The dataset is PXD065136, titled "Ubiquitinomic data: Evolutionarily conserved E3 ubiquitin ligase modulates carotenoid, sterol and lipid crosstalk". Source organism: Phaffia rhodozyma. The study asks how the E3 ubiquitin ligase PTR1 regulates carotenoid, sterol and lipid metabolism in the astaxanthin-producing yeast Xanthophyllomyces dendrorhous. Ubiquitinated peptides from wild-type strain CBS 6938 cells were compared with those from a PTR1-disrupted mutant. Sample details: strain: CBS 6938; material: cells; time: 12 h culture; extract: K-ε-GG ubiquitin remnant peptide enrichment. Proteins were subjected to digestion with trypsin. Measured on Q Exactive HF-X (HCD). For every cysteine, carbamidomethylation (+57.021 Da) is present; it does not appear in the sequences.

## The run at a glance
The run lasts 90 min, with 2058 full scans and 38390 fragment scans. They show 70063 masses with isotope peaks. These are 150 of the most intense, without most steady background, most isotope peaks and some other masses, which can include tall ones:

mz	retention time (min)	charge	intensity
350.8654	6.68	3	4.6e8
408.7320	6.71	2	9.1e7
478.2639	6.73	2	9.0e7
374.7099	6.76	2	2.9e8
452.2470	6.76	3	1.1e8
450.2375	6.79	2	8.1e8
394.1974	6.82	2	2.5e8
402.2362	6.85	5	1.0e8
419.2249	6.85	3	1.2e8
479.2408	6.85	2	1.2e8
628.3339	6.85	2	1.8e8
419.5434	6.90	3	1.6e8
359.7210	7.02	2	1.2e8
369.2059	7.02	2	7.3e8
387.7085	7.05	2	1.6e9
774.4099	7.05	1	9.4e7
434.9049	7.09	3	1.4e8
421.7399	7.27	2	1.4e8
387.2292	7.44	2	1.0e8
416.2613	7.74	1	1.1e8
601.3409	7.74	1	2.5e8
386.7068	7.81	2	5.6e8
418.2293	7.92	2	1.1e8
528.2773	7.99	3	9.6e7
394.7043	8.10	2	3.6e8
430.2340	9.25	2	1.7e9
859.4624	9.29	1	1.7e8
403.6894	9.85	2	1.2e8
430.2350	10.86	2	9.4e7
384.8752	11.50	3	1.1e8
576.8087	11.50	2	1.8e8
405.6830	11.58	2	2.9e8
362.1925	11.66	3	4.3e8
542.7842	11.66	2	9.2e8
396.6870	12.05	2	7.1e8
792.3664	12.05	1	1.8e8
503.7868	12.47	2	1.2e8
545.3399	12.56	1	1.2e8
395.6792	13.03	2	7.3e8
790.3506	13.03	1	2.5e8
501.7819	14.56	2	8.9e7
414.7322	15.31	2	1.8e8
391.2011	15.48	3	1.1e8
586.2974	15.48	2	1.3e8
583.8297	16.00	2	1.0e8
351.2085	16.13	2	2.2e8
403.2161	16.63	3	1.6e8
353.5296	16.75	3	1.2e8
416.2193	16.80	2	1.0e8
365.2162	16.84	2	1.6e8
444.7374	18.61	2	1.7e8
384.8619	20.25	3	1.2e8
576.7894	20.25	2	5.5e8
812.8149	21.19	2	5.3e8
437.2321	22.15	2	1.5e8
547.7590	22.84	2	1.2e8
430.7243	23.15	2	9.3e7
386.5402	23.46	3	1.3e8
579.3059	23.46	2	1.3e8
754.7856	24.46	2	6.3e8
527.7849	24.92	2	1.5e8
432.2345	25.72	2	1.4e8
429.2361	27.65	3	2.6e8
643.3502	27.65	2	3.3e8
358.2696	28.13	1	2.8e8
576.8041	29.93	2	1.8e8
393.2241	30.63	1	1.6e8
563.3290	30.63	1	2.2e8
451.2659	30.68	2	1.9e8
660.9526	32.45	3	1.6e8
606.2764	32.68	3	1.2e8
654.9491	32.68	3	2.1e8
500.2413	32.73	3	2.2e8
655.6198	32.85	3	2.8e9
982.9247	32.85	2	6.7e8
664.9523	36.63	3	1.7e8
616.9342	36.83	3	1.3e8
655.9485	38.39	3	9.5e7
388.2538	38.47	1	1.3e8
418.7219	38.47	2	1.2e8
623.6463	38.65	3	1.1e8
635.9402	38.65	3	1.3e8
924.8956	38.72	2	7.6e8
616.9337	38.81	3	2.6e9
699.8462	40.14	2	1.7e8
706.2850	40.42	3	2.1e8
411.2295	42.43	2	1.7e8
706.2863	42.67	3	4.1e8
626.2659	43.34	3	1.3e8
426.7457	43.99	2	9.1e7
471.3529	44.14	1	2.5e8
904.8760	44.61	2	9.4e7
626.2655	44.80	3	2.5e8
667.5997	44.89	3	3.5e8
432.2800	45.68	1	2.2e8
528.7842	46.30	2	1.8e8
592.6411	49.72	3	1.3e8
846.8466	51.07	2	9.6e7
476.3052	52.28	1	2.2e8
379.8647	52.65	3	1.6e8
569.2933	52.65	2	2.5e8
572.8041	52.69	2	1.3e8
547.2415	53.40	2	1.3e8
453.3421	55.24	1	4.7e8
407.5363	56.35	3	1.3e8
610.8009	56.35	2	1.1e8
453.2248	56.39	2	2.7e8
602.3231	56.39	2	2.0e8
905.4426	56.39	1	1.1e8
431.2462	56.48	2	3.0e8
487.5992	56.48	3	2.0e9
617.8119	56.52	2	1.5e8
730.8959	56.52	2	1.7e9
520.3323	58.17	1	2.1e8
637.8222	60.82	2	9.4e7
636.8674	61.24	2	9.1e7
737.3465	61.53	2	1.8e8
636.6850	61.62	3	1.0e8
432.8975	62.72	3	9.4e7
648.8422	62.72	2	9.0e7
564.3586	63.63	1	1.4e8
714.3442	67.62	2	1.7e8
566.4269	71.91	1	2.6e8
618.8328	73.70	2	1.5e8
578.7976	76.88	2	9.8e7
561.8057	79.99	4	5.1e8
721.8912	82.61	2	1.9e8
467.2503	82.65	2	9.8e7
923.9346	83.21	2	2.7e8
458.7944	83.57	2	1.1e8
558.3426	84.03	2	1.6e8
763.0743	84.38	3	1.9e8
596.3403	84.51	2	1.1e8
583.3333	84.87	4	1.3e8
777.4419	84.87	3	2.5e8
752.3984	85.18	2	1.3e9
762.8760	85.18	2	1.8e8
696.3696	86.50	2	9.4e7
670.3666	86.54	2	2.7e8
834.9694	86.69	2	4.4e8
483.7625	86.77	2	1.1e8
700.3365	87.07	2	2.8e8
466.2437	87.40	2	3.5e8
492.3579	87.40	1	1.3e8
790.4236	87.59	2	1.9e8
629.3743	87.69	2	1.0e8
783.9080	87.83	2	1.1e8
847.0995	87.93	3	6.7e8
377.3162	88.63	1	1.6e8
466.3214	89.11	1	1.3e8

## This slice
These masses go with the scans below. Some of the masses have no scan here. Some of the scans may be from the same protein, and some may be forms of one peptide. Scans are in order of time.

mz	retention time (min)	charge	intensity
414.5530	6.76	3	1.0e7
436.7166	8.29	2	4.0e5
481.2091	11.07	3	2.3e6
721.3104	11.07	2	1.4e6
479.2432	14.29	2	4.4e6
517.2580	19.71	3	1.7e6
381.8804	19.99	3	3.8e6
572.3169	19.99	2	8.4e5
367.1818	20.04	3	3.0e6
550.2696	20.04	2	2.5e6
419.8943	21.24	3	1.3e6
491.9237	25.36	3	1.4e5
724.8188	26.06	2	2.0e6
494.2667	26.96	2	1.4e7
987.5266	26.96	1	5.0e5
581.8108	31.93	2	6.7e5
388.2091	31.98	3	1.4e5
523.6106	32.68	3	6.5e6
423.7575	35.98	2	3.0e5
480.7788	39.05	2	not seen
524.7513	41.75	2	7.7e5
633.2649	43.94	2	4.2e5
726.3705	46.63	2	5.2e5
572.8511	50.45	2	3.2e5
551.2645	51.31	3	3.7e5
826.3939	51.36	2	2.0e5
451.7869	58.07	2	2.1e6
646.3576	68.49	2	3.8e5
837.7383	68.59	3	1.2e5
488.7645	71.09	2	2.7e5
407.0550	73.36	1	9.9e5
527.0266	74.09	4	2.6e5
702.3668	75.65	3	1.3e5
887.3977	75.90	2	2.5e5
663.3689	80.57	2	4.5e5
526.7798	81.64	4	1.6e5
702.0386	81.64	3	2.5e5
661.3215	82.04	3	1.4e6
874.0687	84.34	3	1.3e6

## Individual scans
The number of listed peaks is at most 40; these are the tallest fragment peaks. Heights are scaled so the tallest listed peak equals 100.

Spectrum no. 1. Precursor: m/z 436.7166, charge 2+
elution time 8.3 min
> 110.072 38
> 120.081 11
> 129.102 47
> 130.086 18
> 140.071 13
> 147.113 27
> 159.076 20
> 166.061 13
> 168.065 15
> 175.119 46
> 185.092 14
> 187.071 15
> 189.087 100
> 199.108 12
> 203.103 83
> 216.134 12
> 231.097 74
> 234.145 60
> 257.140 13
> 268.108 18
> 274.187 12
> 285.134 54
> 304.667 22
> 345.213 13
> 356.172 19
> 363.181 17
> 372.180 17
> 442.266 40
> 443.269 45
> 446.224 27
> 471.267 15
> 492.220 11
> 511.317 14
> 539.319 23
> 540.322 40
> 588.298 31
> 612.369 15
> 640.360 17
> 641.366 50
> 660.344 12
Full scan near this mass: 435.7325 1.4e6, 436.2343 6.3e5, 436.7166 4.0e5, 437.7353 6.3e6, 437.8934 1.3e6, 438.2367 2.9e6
Match: FHAAPDSK (confidence 99%)
Annotated peaks:
- y2, 234.145
- b2, 285.134
- y1-H2O, 129.102
- Imm-H, 110.072
- y6, 588.298
- y1, 147.113
- y4, 446.224
- b3, 356.172
- y1-NH3, 130.086
- y7^2, 363.181
- a2, 257.140
- y2-H2O, 216.134
- Imm-F, 120.081

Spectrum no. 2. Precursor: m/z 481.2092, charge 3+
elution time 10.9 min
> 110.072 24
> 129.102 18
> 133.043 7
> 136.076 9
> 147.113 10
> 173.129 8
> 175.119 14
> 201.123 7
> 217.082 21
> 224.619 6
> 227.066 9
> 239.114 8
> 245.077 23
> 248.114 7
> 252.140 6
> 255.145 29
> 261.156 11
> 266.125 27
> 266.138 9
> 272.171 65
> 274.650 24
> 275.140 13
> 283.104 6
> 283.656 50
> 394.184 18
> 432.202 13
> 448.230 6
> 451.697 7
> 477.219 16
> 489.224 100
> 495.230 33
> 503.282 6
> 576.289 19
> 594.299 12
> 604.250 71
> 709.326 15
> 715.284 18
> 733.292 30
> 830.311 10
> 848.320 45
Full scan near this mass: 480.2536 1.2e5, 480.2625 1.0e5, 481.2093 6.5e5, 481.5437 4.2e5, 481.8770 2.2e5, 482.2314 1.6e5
Match: GAHQTVDEDGCPR (confidence 99%)
Annotated peaks:
- y4, 489.224
- y5, 604.250
- y2, 272.171
- y7, 848.320
- b5, 495.230
- y6, 733.292
- y2-NH3, 255.145
- b3, 266.125
- Imm-H, 110.072
- internal-DE, 245.077
- internal-DE-CO, 217.082
- b6-H2O, 576.289
- y6-H2O, 715.284
- b4, 394.184
- b5-H2O, 477.219
- b7, 709.326
- y1, 175.119
- y3, 432.202
- b6, 594.299
- y7-H2O, 830.311
- internal-DE-H2O, 227.066
- internal-TV-CO, 173.129
- b5-H2O^2, 239.114
- b3-H2O, 248.114
- internal-TV, 201.123
- Imm-C(cam), 133.043

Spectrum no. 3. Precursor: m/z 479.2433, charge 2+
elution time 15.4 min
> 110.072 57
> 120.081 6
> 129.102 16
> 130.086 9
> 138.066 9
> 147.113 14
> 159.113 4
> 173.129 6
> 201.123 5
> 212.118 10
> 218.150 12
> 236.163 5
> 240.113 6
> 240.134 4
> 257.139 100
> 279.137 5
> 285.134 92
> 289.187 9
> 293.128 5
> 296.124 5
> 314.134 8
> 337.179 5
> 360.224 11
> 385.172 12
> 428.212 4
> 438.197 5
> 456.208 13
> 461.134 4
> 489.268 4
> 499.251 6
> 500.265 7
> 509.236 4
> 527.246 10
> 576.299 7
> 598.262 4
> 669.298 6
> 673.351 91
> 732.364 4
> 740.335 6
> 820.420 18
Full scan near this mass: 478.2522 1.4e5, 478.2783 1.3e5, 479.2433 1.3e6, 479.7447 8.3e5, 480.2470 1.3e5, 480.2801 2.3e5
Match: HFPSEAAAK (confidence 99%)
Annotated peaks:
- a2, 257.139
- b2, 285.134
- y7, 673.351
- Imm-H, 110.072
- y8, 820.420
- y1-H2O, 129.102
- y1, 147.113
- internal-PSEAA, 456.208
- internal-PSEA, 385.172
- y2, 218.150
- y4, 360.224
- internal-PSEAAA, 527.246
- y3, 289.187
- y1-NH3, 130.086
- internal-PSE, 314.134
- y6, 576.299
- b6, 669.298
- Imm-F, 120.081
- b7, 740.335
- internal-PSE-H2O, 296.124
- y7^2, 337.179
- y2-NH3, 201.123
- b5, 598.262
- y5, 489.268

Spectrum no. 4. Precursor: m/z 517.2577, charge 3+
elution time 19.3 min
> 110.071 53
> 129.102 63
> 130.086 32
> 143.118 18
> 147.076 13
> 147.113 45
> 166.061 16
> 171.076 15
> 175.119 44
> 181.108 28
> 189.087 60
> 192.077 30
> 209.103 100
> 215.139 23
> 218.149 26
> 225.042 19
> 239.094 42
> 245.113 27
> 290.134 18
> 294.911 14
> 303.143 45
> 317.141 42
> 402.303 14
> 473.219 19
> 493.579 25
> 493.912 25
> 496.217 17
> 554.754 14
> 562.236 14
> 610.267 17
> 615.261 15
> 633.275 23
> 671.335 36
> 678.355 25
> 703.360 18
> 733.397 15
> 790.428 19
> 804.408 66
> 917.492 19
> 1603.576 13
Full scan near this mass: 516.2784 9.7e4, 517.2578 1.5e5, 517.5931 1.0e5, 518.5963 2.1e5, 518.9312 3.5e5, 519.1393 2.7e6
Match: AHAESHITDEQLAK (confidence 99%)
Annotated peaks:
- b2, 209.103
- y7, 804.408
- y1-H2O, 129.102
- Imm-H, 110.071
- y1, 147.113
- b6^2, 317.141
- y12^2, 671.335
- y1-NH3, 130.086
- a2, 181.108
- y2, 218.149
- y13^3+i, 493.912
- y13^3, 493.579
- internal-IT, 215.139
- b6, 633.275
- y8, 917.492
- y6, 703.360
- b5, 496.217
- b11^2, 610.267
- b6-H2O, 615.261

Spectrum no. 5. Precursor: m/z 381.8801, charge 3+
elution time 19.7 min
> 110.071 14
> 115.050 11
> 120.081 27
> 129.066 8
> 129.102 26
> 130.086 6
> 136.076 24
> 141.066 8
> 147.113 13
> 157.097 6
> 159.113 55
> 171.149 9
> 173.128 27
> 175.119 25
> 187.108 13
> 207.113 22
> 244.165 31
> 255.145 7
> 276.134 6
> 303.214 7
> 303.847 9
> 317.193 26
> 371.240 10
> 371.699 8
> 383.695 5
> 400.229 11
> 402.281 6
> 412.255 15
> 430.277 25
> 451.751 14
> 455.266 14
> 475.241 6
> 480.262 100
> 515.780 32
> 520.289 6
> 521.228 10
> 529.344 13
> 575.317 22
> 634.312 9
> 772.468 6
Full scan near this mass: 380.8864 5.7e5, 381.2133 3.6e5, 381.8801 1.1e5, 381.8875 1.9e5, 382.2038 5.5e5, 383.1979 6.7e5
Match: SFHQELVKR (confidence 99%)
Annotated peaks:
- Imm-F, 120.081
- y1, 175.119
- a2, 207.113
- Imm-H, 110.071
- y7^2, 455.266
- y7^3, 303.847
- y2, 303.214
- y8-NH3^2, 520.289
- y3, 402.281
- y6, 772.468

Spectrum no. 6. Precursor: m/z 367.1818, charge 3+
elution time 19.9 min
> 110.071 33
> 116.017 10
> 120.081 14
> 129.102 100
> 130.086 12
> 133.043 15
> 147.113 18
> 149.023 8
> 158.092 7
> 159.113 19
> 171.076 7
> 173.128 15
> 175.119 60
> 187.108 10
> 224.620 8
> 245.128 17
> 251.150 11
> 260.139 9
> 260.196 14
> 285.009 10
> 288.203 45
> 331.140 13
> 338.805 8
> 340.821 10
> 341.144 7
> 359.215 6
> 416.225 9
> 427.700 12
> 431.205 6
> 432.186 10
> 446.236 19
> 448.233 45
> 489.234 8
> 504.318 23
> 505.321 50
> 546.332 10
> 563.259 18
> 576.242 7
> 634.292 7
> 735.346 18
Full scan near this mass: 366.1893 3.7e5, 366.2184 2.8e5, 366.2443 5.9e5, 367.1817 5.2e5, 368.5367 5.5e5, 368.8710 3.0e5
Match: NLHTADCLR (confidence 99%)
Annotated peaks:
- y1, 175.119
- y2, 288.203
- y3, 448.233
- Imm-H, 110.071
- y4, 563.259
- y6, 735.346
- Imm-C(cam), 133.043
- y7-H2O^2, 427.700
- b5-H2O^2, 260.139
- y3^2, 224.620
- y5, 634.292
- y1-NH3, 158.092
- y3-NH3, 431.205

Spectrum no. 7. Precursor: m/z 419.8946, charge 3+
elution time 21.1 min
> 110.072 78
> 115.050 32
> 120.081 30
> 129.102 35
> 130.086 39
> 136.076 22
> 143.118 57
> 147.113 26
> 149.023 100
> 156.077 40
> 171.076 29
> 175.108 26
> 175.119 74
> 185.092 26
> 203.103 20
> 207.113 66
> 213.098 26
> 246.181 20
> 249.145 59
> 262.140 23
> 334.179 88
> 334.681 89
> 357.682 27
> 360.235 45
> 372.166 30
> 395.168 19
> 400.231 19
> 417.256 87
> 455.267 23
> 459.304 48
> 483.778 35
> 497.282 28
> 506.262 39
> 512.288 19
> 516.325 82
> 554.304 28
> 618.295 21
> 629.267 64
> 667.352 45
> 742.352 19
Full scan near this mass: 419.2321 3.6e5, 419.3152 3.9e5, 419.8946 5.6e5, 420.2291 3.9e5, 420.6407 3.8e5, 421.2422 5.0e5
Compared with scan 5, the neutral mass is about 114.04 Da heavier. The peaks in common include that scan's y1. Moved by the same mass, divided by the ion's charge: that scan's y2 to 417.256, y3 to 516.325, y7^2 to 512.288.
Match: SFHQELVK[GG]R (confidence 99%)
Annotated peaks:
- y2, 417.256
- y3, 516.325
- Imm-H, 110.072
- y1, 175.119
- a2, 207.113
- b5, 629.267
- b3, 372.166
- Imm-F, 120.081
- y2-NH3, 400.231
- b6, 742.352
- y7^2, 512.288
- internal-HQE, 395.168

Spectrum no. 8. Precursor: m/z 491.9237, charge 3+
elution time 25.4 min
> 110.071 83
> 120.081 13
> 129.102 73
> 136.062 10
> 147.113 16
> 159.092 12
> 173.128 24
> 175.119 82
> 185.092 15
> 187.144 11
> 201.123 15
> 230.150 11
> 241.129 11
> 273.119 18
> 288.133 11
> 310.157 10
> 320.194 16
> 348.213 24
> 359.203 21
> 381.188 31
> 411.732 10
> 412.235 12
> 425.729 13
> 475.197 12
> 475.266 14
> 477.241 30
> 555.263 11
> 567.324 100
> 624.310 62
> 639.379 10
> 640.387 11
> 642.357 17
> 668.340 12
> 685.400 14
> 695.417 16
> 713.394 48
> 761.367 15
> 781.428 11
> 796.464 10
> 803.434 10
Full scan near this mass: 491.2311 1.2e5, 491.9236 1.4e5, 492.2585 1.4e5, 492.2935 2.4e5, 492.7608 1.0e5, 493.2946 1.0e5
Match: TRPSSLAHFSNTR (confidence 90%)
Annotated peaks:
- Imm-H, 110.071
- y1, 175.119
- y5, 624.310
- b7, 713.394
- y6^2, 381.188
- y4, 477.241
- internal-SL-CO, 173.128
- b6, 642.357
- internal-PS, 185.092
- y6, 761.367
- internal-SL, 201.123
- a7, 685.400
- Imm-F, 120.081
- b8^2, 425.729
- b2-NH3, 241.129

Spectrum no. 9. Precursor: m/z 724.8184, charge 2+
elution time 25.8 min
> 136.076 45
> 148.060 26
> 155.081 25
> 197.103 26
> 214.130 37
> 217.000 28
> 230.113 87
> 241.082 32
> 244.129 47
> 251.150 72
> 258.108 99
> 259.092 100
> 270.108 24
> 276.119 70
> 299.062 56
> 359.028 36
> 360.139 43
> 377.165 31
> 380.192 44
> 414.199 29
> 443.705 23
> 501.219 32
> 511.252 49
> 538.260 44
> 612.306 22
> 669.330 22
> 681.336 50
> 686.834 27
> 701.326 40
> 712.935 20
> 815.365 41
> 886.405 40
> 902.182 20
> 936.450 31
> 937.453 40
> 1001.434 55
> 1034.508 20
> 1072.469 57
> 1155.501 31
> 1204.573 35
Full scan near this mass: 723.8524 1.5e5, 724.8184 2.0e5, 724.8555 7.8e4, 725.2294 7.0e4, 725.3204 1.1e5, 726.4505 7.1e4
Match: IHESAYNADATQE (confidence 99%)
Annotated peaks:
- y2-NH3, 259.092
- y2-H2O, 258.108
- internal-TQ, 230.113
- b2, 251.150
- y2, 276.119
- b10, 1072.469
- b9, 1001.434
- Imm-Y, 136.076
- b3, 380.192
- b5, 538.260
- y3-NH3, 360.139
- b7, 815.365
- b6, 701.326
- b8, 886.405
- b9^2, 501.219
- y3, 377.165
- b11-H2O, 1155.501
- y1, 148.060
- b8^2, 443.705

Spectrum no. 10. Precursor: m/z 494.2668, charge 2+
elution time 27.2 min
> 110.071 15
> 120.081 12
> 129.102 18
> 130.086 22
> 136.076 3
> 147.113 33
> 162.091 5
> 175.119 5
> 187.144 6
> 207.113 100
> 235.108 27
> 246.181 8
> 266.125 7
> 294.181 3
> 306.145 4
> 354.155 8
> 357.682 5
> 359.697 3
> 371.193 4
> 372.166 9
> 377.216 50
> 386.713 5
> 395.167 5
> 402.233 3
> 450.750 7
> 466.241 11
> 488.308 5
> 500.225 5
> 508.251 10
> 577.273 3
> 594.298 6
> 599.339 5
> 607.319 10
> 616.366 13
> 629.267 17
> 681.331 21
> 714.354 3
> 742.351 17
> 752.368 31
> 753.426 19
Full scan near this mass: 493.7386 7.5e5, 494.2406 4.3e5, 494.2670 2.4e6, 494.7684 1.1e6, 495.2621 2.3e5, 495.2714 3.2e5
Against scan 5, the neutral mass is about 156.10 Da lighter. Shifted by that mass, divided by the ion's charge: that scan's y2 to 147.113 (y1 here), y3 to 246.181 (y2 here), y6 to 616.366 (y5 here), y7^2 to 377.216 (y6^2 here).
Match: SFHQELVK (confidence 99%)
Annotated peaks:
- a2, 207.113
- y6^2, 377.216
- y1, 147.113
- b2, 235.108
- y1-NH3, 130.086
- y6, 753.426
- y1-H2O, 129.102
- b5, 629.267
- b6, 742.351
- Imm-H, 110.071
- y5, 616.366
- Imm-F, 120.081
- internal-HQEL, 508.251
- b3, 372.166
- y2, 246.181
- b3-H2O, 354.155
- internal-HQ, 266.125
- y7^2, 450.750
- y5-NH3, 599.339
- y4, 488.308
- internal-HQE, 395.167
- b4, 500.225
- internal-QEL, 371.193
- a6, 714.354

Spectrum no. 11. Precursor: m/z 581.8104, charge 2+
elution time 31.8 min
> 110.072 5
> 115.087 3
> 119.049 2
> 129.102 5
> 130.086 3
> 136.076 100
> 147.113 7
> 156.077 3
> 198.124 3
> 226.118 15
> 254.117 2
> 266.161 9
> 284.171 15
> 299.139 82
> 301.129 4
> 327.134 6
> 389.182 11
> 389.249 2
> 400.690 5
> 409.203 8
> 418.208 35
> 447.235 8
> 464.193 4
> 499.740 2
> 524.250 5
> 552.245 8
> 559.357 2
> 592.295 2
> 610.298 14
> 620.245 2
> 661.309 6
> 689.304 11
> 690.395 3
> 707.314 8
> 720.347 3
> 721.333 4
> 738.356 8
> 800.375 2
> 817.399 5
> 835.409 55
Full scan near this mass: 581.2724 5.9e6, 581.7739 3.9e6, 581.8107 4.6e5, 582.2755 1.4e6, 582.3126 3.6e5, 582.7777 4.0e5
Match: ETLEMAVK[GG]K (confidence 90%)
Annotated peaks:
- y1, 147.113
- y1-H2O, 129.102
- y1-NH3, 130.086
- y5, 690.395
- y4, 559.357
- y2, 389.249
Likely co-fragmented peptide: YYPQYYHK (2+), giving y2 284.171, b2 327.134, y3 447.235, b4 552.245, y4 610.298, y5 738.356, y6 835.409

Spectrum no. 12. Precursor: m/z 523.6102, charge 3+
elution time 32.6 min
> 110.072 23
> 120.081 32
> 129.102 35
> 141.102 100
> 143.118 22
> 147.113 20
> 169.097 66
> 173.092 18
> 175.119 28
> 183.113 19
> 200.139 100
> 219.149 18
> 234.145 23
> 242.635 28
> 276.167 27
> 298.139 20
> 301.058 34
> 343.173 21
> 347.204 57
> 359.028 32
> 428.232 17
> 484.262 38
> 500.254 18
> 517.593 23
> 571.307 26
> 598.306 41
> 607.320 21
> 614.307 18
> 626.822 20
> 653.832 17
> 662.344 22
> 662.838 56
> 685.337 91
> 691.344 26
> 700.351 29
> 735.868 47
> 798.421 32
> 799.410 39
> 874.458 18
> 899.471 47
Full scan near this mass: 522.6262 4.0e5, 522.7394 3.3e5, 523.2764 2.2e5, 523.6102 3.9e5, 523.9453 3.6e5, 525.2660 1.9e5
Match: NIQTLHSHYLQSK (confidence 90%)
Annotated peaks:
- a2, 200.139
- y11-NH3^2, 662.838
- y10-H2O^2, 598.306
- y1-H2O, 129.102
- Imm-H, 110.072
- y2, 234.145
- y11-H2O^2, 662.344
- y10^2, 607.320
- y1, 147.113
- y8^2, 500.254
- y3-NH3^2, 173.092

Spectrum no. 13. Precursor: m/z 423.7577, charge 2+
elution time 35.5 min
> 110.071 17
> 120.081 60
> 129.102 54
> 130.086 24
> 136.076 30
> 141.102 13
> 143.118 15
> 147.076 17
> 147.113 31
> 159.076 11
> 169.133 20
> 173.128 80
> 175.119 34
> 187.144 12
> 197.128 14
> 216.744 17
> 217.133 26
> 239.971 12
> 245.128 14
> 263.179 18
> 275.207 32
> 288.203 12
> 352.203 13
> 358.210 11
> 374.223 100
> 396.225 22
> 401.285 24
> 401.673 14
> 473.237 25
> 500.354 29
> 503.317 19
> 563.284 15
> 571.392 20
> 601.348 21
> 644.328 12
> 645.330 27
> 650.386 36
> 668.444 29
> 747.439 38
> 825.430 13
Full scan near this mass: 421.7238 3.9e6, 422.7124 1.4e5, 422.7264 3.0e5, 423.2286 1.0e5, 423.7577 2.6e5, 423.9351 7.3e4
Match: VPFLDKK (confidence 99%)
Annotated peaks:
- y6^2, 374.223
- Imm-F, 120.081
- y1-H2O, 129.102
- y6, 747.439
- y5, 650.386
- y2, 275.207
- y1, 147.113
- internal-PFLD, 473.237
- y1-NH3, 130.086
- a2, 169.133
- y4, 503.317
- b2, 197.128
- internal-PFL, 358.210

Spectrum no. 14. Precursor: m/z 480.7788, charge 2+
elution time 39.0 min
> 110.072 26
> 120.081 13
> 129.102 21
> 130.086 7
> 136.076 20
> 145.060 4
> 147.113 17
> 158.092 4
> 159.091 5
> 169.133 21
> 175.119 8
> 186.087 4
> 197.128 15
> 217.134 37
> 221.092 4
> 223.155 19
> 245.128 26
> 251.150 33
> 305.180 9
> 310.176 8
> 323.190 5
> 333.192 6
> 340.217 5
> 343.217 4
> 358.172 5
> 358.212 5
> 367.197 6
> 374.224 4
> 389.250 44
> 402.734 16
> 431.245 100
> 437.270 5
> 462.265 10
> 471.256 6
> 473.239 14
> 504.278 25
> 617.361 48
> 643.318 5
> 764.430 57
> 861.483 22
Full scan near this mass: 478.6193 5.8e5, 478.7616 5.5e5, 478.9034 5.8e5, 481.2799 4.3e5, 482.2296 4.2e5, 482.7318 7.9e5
Relative to scan 13, this peptide measures about 114.04 Da heavier. The peaks in common include that scan's b2 and y1. Moved by the same mass, divided by the ion's charge: scan 13's y2 to 389.250, y4 to 617.361, y5 to 764.430, y6 to 861.483, y6^2 to 431.245.
Match: VPFLDK[GG]K (confidence 99%)
Annotated peaks:
- y6^2, 431.245
- y5, 764.430
- y4, 617.361
- y2, 389.250
- internal-PF-CO, 217.134
- internal-PF, 245.128
- y3, 504.278
- y6, 861.483
- y1-H2O, 129.102
- a2, 169.133
- y1, 147.113
- b2, 197.128
- internal-PFLD, 473.239
- Imm-F, 120.081
- y1-NH3, 130.086
- internal-LDK[GG], 471.256
- internal-DK[GG], 358.172
- internal-PFL, 358.212

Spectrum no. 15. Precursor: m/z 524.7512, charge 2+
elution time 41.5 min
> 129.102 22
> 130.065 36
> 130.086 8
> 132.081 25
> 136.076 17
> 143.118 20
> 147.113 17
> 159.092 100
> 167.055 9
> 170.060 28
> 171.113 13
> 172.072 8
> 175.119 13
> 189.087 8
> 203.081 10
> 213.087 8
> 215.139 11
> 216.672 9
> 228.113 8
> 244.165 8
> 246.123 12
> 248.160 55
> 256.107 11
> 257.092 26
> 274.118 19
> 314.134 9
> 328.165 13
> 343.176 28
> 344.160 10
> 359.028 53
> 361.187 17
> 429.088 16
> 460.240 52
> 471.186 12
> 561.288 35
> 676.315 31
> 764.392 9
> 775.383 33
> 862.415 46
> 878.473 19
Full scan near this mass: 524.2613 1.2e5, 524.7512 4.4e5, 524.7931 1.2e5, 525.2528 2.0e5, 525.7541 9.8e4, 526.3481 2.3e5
Match: WSVDTPDTK (confidence 99%)
Annotated peaks:
- Imm-W, 159.092
- y2, 248.160
- y4, 460.240
- y8, 862.415
- y5, 561.288
- y7, 775.383
- y6, 676.315
- y1-H2O, 129.102
- b2, 274.118
- y1, 147.113
- a2, 246.123
- b2-H2O, 256.107
- internal-DTP, 314.134
- internal-PD, 213.087
- y1-NH3, 130.086

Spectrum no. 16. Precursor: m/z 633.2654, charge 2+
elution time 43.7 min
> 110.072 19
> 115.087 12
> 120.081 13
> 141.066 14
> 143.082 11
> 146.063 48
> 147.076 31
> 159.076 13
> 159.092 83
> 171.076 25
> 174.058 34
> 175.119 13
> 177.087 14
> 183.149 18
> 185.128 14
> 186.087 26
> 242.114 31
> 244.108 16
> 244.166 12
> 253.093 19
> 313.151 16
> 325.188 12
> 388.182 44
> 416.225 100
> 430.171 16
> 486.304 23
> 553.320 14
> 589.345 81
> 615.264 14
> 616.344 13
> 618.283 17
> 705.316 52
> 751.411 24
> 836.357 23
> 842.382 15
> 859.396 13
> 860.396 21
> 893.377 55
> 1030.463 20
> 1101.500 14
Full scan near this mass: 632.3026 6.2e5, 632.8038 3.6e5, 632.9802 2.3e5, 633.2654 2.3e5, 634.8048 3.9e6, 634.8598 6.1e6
Match: ADWGMSSDPSGR (confidence 99%)
Annotated peaks:
- y4, 416.225
- Imm-W, 159.092
- y9, 893.377
- y7, 705.316
- internal-PSG, 242.114
- y8, 836.357
- y6, 618.283
- b4, 430.171
- a2, 159.076
- y1, 175.119

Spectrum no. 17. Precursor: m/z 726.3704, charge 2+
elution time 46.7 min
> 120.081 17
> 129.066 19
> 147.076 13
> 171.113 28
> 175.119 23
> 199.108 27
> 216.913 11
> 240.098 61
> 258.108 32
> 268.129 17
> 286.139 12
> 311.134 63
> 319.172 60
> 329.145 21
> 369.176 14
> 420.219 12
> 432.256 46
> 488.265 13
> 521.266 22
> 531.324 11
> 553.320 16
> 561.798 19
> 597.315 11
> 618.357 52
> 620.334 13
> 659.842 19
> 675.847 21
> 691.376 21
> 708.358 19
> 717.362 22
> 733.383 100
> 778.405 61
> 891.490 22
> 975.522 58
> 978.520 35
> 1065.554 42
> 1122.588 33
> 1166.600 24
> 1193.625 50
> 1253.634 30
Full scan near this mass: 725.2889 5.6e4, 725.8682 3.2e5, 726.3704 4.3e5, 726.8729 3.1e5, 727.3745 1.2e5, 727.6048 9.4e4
Match: TPSTSSLSAVTGTSR (confidence 99%)
Annotated peaks:
- y8, 778.405
- y11, 1065.554
- y10, 978.520
- y13, 1253.634
- a2, 171.113
- b2, 199.108
- y12, 1166.600
- y1, 175.119
- y9, 891.490
- precursor-H2O^2, 717.362
- y5, 521.266
- y7, 691.376
- y14^2, 675.847
- b3-H2O, 268.129
- b4-H2O, 369.176
- y6, 620.334
- y4, 420.219
- b3, 286.139

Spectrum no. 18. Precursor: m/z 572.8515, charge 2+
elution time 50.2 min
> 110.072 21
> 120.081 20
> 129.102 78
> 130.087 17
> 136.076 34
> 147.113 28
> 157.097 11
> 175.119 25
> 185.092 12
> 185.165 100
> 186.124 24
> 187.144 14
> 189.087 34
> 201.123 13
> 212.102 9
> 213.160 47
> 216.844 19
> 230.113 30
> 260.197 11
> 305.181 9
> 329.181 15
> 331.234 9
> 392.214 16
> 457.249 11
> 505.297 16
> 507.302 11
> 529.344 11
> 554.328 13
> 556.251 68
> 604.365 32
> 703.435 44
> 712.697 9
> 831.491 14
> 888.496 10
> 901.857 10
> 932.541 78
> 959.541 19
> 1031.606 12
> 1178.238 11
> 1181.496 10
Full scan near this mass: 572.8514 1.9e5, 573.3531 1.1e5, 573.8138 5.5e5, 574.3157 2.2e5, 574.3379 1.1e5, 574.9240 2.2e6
Match: IVTQVVLSGTK (confidence 99%)
Annotated peaks:
- a2, 185.165
- y9, 932.541
- y1-H2O, 129.102
- b2, 213.160
- y7, 703.435
- y6, 604.365
- internal-TQ, 230.113
- y1, 147.113
- y1-NH3, 130.087
- y5, 505.297
- y4, 392.214
- internal-VTQ, 329.181
- y8, 831.491
- internal-VT, 201.123
- y10, 1031.606
- y10-H2O^2, 507.302
- internal-TQ-H2O, 212.102
- y3, 305.181

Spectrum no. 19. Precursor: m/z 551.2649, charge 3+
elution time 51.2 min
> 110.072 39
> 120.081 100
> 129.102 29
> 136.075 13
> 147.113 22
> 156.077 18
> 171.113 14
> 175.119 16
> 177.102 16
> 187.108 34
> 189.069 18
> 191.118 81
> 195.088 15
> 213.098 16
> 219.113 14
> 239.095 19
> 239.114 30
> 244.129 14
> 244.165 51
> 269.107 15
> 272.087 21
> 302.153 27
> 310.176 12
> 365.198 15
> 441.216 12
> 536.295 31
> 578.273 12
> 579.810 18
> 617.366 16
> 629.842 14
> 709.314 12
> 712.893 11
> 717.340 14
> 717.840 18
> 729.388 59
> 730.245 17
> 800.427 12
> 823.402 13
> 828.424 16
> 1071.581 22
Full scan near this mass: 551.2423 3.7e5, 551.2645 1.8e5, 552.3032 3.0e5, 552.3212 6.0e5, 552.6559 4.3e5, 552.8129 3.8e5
Match: AFDCSPDGGKPYLPK (confidence 90%)
Annotated peaks:
- Imm-F, 120.081
- a2, 191.118
- y2, 244.165
- y10^2, 536.295
- y1-H2O, 129.102
- y10, 1071.581
- y1, 147.113
- y11^2, 579.810
- y13^2+i, 717.840
- y5, 617.366
- y13^2, 717.340
- b2, 219.113
- Imm-Y, 136.075

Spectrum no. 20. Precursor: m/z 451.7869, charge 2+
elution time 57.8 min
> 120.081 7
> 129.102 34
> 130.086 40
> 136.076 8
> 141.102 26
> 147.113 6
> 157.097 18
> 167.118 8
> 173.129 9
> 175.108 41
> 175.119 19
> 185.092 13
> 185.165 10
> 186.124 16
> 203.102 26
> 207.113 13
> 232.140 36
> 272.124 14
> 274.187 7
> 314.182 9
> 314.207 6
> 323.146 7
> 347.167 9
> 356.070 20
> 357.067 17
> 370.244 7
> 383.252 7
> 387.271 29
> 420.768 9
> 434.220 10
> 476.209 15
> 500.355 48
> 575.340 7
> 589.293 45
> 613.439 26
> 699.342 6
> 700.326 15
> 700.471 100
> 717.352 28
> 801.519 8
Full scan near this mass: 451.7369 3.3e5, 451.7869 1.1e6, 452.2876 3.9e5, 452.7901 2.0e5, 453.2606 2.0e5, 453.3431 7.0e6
Match: TTSLILVR (confidence 99%)
Annotated peaks:
- y6, 700.471
- y4, 500.355
- a2, 175.108
- y3, 387.271
- b2, 203.102
- y5, 613.439
- y1, 175.119
- b3-H2O, 272.124
- b2-H2O, 185.092
- y7, 801.519
- y3-NH3, 370.244
- y2, 274.187
- internal-SLI, 314.207

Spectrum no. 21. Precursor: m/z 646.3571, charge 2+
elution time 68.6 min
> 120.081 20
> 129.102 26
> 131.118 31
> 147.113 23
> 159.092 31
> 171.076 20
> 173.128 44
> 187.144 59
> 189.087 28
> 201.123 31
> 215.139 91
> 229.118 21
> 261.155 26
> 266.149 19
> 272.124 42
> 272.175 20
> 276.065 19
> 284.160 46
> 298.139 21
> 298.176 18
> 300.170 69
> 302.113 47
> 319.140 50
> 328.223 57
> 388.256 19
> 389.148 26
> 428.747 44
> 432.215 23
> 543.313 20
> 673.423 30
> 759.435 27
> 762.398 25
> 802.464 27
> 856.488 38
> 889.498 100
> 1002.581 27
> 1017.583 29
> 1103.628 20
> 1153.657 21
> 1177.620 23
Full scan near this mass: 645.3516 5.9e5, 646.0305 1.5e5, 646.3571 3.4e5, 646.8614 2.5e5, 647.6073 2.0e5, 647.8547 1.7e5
Match: TSTLSESVVAGLK (confidence 99%)
Annotated peaks:
- y9, 889.498
- b3-H2O, 272.124
- y7, 673.423
- b2, 189.087
- y8, 802.464
- y10, 1002.581
- y1-H2O, 129.102
- y1, 147.113
- y11-H2O^2, 543.313
- y11, 1103.628
- b2-H2O, 171.076
- y4, 388.256

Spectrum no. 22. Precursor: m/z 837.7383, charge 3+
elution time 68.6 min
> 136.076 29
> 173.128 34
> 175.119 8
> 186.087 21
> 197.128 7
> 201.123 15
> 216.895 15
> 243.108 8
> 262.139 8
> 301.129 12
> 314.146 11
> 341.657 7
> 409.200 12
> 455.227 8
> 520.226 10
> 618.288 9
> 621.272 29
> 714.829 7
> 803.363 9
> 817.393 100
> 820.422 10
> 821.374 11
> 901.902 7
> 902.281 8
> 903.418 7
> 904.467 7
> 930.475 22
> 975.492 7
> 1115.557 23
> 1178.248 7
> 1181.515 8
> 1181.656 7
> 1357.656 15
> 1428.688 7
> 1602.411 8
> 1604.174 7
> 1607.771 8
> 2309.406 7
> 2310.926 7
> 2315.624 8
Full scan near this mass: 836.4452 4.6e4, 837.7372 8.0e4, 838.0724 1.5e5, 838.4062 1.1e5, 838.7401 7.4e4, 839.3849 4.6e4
Match: TVGGSAYGAGYVAGGQGQLPVTEEDK (confidence 90%)
Annotated peaks:
- y7, 817.393
- a2, 173.128
- Imm-Y, 136.076
- y5, 621.272
- y10, 1115.557
- y8, 930.475
- internal-GQ, 186.087
- b2, 201.123
- y13, 1357.656
- y7^2, 409.200
- b10, 821.374
- internal-QGQ, 314.146
- y4, 520.226
- b7-H2O, 618.288
- b10-H2O, 803.363
- internal-GGQ, 243.108
- y2, 262.139
- b6-H2O, 455.227
- internal-PV, 197.128
- y14, 1428.688

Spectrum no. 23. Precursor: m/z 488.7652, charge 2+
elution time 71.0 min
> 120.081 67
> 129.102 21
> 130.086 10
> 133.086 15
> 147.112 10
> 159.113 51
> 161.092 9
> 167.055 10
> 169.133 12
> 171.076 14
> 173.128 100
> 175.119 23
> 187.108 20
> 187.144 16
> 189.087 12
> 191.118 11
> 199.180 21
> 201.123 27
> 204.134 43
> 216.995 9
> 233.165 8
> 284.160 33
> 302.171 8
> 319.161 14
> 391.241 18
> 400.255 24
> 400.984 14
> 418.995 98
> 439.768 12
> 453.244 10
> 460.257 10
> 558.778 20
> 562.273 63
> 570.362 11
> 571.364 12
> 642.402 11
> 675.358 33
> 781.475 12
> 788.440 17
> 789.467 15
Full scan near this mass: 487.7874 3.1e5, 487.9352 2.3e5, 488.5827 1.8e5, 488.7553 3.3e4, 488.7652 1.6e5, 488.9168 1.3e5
Match: STLLGSWGR (confidence 99%)
Annotated peaks:
- y5, 562.273
- b3-H2O, 284.160
- y6, 675.358
- y1, 175.119
- y7, 788.440
- b2-H2O, 171.076
- b2, 189.087
- a2, 161.092
- b3, 302.171

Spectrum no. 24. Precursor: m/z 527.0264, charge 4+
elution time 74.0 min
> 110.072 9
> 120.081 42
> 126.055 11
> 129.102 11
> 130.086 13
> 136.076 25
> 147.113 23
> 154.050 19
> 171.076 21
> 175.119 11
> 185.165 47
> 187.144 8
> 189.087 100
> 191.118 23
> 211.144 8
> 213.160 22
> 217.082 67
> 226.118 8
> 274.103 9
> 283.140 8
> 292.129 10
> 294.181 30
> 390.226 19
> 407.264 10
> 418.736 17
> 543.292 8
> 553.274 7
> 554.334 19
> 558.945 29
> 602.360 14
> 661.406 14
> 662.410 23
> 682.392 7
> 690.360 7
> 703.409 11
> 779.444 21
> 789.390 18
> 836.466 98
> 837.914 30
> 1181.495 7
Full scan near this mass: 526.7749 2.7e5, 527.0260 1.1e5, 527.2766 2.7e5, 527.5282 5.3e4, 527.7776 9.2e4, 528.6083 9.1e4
Match: VIAFPPGHFYDSATGEIKR (confidence 90%)
Annotated peaks:
- a2, 185.165
- Imm-F, 120.081
- y15^2, 837.914
- y15^3, 558.945
- Imm-Y, 136.076
- b2, 213.160
- y14^2, 789.390
- y5, 602.360
- y1, 175.119
- y6, 703.409
- Imm-H, 110.072
- b7, 682.392
Likely co-fragmented peptide: SEGPQFLFK (2+), giving y1 147.113, b2 217.082, b3 274.103, y2 294.181, y3 407.264, y4 554.334, y6 779.444, y7 836.466

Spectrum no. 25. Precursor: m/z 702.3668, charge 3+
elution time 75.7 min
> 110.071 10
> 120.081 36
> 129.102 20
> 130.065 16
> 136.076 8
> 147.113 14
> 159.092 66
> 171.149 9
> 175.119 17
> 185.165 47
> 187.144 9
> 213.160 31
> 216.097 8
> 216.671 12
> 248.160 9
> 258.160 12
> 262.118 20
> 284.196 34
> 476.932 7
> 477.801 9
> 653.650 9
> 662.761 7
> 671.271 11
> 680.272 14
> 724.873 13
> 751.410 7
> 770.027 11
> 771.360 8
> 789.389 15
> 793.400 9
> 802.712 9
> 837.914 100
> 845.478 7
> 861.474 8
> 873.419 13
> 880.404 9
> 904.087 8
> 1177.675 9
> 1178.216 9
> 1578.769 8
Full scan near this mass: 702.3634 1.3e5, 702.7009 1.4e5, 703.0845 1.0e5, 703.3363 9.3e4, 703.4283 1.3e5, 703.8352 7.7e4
The same neutral mass as scan 24, in a different charge state, but 2 min later. The peaks in common include that scan's b2, y1, y14^2 and y15^2.
Match: VIAFPPGHFYDSATGEIKR (confidence 90%)
Annotated peaks:
- y15^2, 837.914
- a2, 185.165
- Imm-F, 120.081
- b3, 284.196
- b2, 213.160
- y1, 175.119
- y14^2, 789.389
- Imm-H, 110.071
- Imm-Y, 136.076
- y8, 861.474

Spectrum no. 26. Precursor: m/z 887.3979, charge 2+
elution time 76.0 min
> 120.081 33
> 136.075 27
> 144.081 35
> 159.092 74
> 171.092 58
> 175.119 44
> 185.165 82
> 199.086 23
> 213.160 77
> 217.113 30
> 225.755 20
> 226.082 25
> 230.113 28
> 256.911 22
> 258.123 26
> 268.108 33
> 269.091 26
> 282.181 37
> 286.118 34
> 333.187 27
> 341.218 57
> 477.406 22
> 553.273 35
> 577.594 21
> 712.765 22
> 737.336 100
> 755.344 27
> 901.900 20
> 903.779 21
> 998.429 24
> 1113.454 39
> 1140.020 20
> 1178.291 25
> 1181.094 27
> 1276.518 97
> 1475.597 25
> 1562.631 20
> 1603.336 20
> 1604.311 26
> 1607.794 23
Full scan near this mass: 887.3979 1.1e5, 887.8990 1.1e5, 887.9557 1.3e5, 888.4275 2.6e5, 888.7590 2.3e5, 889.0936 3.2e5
Match: unassigned

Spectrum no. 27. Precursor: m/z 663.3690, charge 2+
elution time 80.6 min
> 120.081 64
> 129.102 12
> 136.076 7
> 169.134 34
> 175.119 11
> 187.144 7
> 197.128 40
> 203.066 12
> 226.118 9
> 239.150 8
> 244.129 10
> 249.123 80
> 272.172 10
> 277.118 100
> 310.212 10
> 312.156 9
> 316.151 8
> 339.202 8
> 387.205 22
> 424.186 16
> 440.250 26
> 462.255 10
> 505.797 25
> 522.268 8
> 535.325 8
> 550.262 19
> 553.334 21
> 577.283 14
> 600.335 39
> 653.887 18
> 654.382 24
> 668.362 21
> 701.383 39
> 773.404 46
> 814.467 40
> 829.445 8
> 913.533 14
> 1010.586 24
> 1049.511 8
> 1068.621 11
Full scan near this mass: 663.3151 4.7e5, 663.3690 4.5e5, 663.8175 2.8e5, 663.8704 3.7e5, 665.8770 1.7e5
Match: SDLPVITPGDLAK (confidence 99%)
Annotated peaks:
- y8, 814.467
- y7, 701.383
- y6, 600.335
- y10^2, 505.797
- y10, 1010.586
- y11-H2O^2, 553.334
- y9, 913.533
- y1-H2O, 129.102
- b2, 203.066
- internal-LPV, 310.212
- b3, 316.151

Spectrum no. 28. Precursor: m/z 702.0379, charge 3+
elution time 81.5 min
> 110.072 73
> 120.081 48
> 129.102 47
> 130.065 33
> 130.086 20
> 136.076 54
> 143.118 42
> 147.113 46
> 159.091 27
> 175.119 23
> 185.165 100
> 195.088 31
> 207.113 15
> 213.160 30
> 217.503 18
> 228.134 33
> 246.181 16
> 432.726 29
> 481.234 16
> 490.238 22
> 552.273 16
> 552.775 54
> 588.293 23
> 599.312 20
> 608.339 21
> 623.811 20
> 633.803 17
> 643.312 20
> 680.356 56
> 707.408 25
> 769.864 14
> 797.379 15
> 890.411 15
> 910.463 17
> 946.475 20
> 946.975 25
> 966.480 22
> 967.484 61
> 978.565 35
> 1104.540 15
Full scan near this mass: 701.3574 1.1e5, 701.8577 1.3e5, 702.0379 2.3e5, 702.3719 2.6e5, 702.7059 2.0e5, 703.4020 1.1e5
Match: LVGHYQGHSFGTLVNTFVK (confidence 90%)
Annotated peaks:
- a2, 185.165
- Imm-H, 110.072
- b6-H2O, 680.356
- Imm-Y, 136.076
- Imm-F, 120.081
- y1-H2O, 129.102
- y1, 147.113
- y9, 978.565
- internal-GH, 195.088
- b2, 213.160
- y17^2+i, 946.975
- y6, 707.408
- b9^2, 490.238
- y5, 608.339
- y1-NH3, 130.086
- y17^2, 946.475
- b12-H2O^2, 633.803
- b9-H2O^2, 481.234
- y2, 246.181

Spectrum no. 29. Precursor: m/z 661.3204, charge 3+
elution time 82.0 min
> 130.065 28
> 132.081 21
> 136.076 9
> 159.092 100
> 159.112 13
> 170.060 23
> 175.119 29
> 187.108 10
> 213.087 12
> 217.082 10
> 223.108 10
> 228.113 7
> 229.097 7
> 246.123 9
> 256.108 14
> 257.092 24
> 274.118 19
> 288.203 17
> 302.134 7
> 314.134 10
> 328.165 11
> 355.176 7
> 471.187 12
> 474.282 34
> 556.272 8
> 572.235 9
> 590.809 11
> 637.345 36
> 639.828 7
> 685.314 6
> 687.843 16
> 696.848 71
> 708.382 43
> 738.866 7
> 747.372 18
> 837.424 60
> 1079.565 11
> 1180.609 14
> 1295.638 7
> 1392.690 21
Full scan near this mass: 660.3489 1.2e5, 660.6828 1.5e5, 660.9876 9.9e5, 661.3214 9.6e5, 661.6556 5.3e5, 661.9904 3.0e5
Match: WSVDTPDTK[GG]EAYWIR via the M+1 peak (confidence 99%)
Annotated peaks:
- Imm-W, 159.092
- y10^2, 696.848
- y6, 837.424
- y5, 708.382
- y4, 637.345
- y3, 474.282
- y1, 175.119
- y10, 1392.690
- b2, 274.118
- y11^2, 747.372
- y2, 288.203
- y10-H2O^2, 687.843
- b2-H2O, 256.108
- y8, 1180.609
- internal-SV-CO, 159.112
- internal-PD, 213.087
- y8^2, 590.809
- y7, 1079.565
- internal-SV, 187.108
- internal-DTP, 314.134
- internal-DT, 217.082
- a2, 246.123
- Imm-Y, 136.076
- internal-PDTK[GG], 556.272
- y11-NH3^2, 738.866
- internal-SVD, 302.134
- b3-H2O, 355.176
- y9, 1295.638
- internal-PDTK[GG]E, 685.314

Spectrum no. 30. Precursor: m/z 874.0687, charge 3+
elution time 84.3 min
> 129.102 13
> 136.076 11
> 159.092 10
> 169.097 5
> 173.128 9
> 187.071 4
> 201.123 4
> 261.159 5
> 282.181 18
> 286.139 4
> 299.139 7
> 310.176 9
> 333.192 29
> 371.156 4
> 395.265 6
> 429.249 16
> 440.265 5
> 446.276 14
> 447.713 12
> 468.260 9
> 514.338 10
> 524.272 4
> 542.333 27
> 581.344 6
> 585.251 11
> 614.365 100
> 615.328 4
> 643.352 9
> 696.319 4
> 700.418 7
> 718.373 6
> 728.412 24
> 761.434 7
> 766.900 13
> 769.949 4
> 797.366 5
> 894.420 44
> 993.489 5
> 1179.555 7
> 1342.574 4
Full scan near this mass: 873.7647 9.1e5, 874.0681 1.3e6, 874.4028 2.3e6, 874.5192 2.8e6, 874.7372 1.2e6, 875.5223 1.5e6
Match: YYKPTWWDSDVGEVPTGDVDYK (confidence 90%)
Annotated peaks:
- y8, 894.420
- y1-H2O, 129.102
- y8^2, 447.713
- Imm-Y, 136.076
- internal-PTGDVD, 585.251
- Imm-W, 159.092
- y2, 310.176
- y11, 1179.555
- a2, 299.139
- y9, 993.489
- y7, 797.366
- y6, 696.319
- internal-VGE, 286.139
- b10, 1342.574
- internal-PTGD, 371.156
- y4, 524.272

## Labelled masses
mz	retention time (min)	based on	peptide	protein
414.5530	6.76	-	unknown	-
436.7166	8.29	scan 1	FHAAPDSK	asparagine synthase (glutamine-hydrolyzing) (A0A0F7SJB0)
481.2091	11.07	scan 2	GAHQTVDEDGCPR	asparagine synthase (glutamine-hydrolyzing) (A0A0F7SJB0)
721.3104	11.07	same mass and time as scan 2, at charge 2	GAHQTVDEDGCPR	asparagine synthase (glutamine-hydrolyzing) (A0A0F7SJB0)
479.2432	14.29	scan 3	HFPSEAAAK	asparagine synthase (glutamine-hydrolyzing) (A0A0F7SJB0)
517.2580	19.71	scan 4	AHAESHITDEQLAK	asparagine synthase (glutamine-hydrolyzing) (A0A0F7SJB0)
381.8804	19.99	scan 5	SFHQELVKR	asparagine synthase (glutamine-hydrolyzing) (A0A0F7SJB0)
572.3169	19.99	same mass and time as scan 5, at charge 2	SFHQELVKR	asparagine synthase (glutamine-hydrolyzing) (A0A0F7SJB0)
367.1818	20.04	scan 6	NLHTADCLR	asparagine synthase (glutamine-hydrolyzing) (A0A0F7SJB0)
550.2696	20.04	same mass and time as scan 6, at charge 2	NLHTADCLR	asparagine synthase (glutamine-hydrolyzing) (A0A0F7SJB0)
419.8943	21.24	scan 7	SFHQELVK[GG]R	asparagine synthase (glutamine-hydrolyzing) (A0A0F7SJB0)
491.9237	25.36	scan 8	TRPSSLAHFSNTR	Uncharacterized protein (A0A0F7SXQ5)
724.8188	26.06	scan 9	IHESAYNADATQE	asparagine synthase (glutamine-hydrolyzing) (A0A0F7SJB0)
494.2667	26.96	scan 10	SFHQELVK	asparagine synthase (glutamine-hydrolyzing) (A0A0F7SJB0)
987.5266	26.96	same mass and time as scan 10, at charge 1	SFHQELVK	asparagine synthase (glutamine-hydrolyzing) (A0A0F7SJB0)
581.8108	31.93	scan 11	ETLEMAVK[GG]K	asparagine synthase (glutamine-hydrolyzing) (A0A0F7SJB0)
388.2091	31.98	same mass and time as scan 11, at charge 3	ETLEMAVK[GG]K	asparagine synthase (glutamine-hydrolyzing) (A0A0F7SJB0)
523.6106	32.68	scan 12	NIQTLHSHYLQSK	Mitochondrial import inner membrane translocase subunit TIM16 (A0A0F7SMK7)
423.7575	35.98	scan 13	VPFLDKK	asparagine synthase (glutamine-hydrolyzing) (A0A0F7SJB0)
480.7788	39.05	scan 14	VPFLDK[GG]K	asparagine synthase (glutamine-hydrolyzing) (A0A0F7SJB0)
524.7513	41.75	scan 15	WSVDTPDTK	asparagine synthase (glutamine-hydrolyzing) (A0A0F7SJB0)
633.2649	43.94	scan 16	ADWGMSSDPSGR	asparagine synthase (glutamine-hydrolyzing) (A0A0F7SJB0)
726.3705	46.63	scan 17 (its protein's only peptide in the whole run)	TPSTSSLSAVTGTSR	Glucosamine 6-phosphate synthetases, contain amidotransferase and phosphosugar isomerase domains (A0A0F7SJ66) (rests on one peptide)
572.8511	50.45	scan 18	IVTQVVLSGTK	Mitochondrial import inner membrane translocase subunit TIM16 (A0A0F7SMK7)
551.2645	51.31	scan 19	AFDCSPDGGKPYLPK	asparagine synthase (glutamine-hydrolyzing) (A0A0F7SJB0)
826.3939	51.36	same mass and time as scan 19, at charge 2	AFDCSPDGGKPYLPK	asparagine synthase (glutamine-hydrolyzing) (A0A0F7SJB0)
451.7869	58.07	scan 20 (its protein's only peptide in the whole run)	TTSLILVR	EKC/KEOPS complex subunit CGI121 (A0A0F7SMW1) (rests on one peptide)
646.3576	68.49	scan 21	TSTLSESVVAGLK	1,4-benzoquinone reductase-like (A0A0F7SUQ2)
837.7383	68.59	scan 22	TVGGSAYGAGYVAGGQGQLPVTEEDK	1,4-benzoquinone reductase-like (A0A0F7SUQ2)
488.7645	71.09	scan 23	STLLGSWGR	Uncharacterized protein (A0A0F7SXQ5)
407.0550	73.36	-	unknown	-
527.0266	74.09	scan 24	VIAFPPGHFYDSATGEIKR	asparagine synthase (glutamine-hydrolyzing) (A0A0F7SJB0)
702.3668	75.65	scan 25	VIAFPPGHFYDSATGEIKR	asparagine synthase (glutamine-hydrolyzing) (A0A0F7SJB0)
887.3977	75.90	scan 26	unknown	-
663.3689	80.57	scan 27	SDLPVITPGDLAK	1,4-benzoquinone reductase-like (A0A0F7SUQ2)
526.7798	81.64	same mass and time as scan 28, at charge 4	LVGHYQGHSFGTLVNTFVK	1,4-benzoquinone reductase-like (A0A0F7SUQ2)
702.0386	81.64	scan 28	LVGHYQGHSFGTLVNTFVK	1,4-benzoquinone reductase-like (A0A0F7SUQ2)
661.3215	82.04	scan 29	WSVDTPDTK[GG]EAYWIR via the M+1 peak	asparagine synthase (glutamine-hydrolyzing) (A0A0F7SJB0)
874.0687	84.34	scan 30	YYKPTWWDSDVGEVPTGDVDYK	asparagine synthase (glutamine-hydrolyzing) (A0A0F7SJB0)

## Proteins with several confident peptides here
- Scans 1, 2, 3, 4, 5, 6, 7, 9, 10, 11, 13, 14, 15, 16, 19, 24, 25, 29 and 30: 16 peptides of asparagine synthase (glutamine-hydrolyzing) (A0A0F7SJB0, Phaffia rhodozyma). These scans cover residues 177-217, 221-229, 392-408, 411-419, 433-439, 457-469, 478-492, 516-529, 534-548, 554-562, 571-582 and 586-598 of its 598 residues.
- Scans 8 and 23: 2 peptides of Uncharacterized protein (A0A0F7SXQ5, Phaffia rhodozyma). These scans cover residues 173-181 and 717-729 of its 1366 residues.
- Scans 12 and 18: 2 peptides of Mitochondrial import inner membrane translocase subunit TIM16 (A0A0F7SMK7, Phaffia rhodozyma). These scans cover residues 7-17 and 130-142 of its 202 residues.
- Scans 21, 22, 27 and 28: 4 peptides of 1,4-benzoquinone reductase-like (A0A0F7SUQ2, Phaffia rhodozyma). These scans cover residues 16-28, 57-69 and 156-200 of its 204 residues.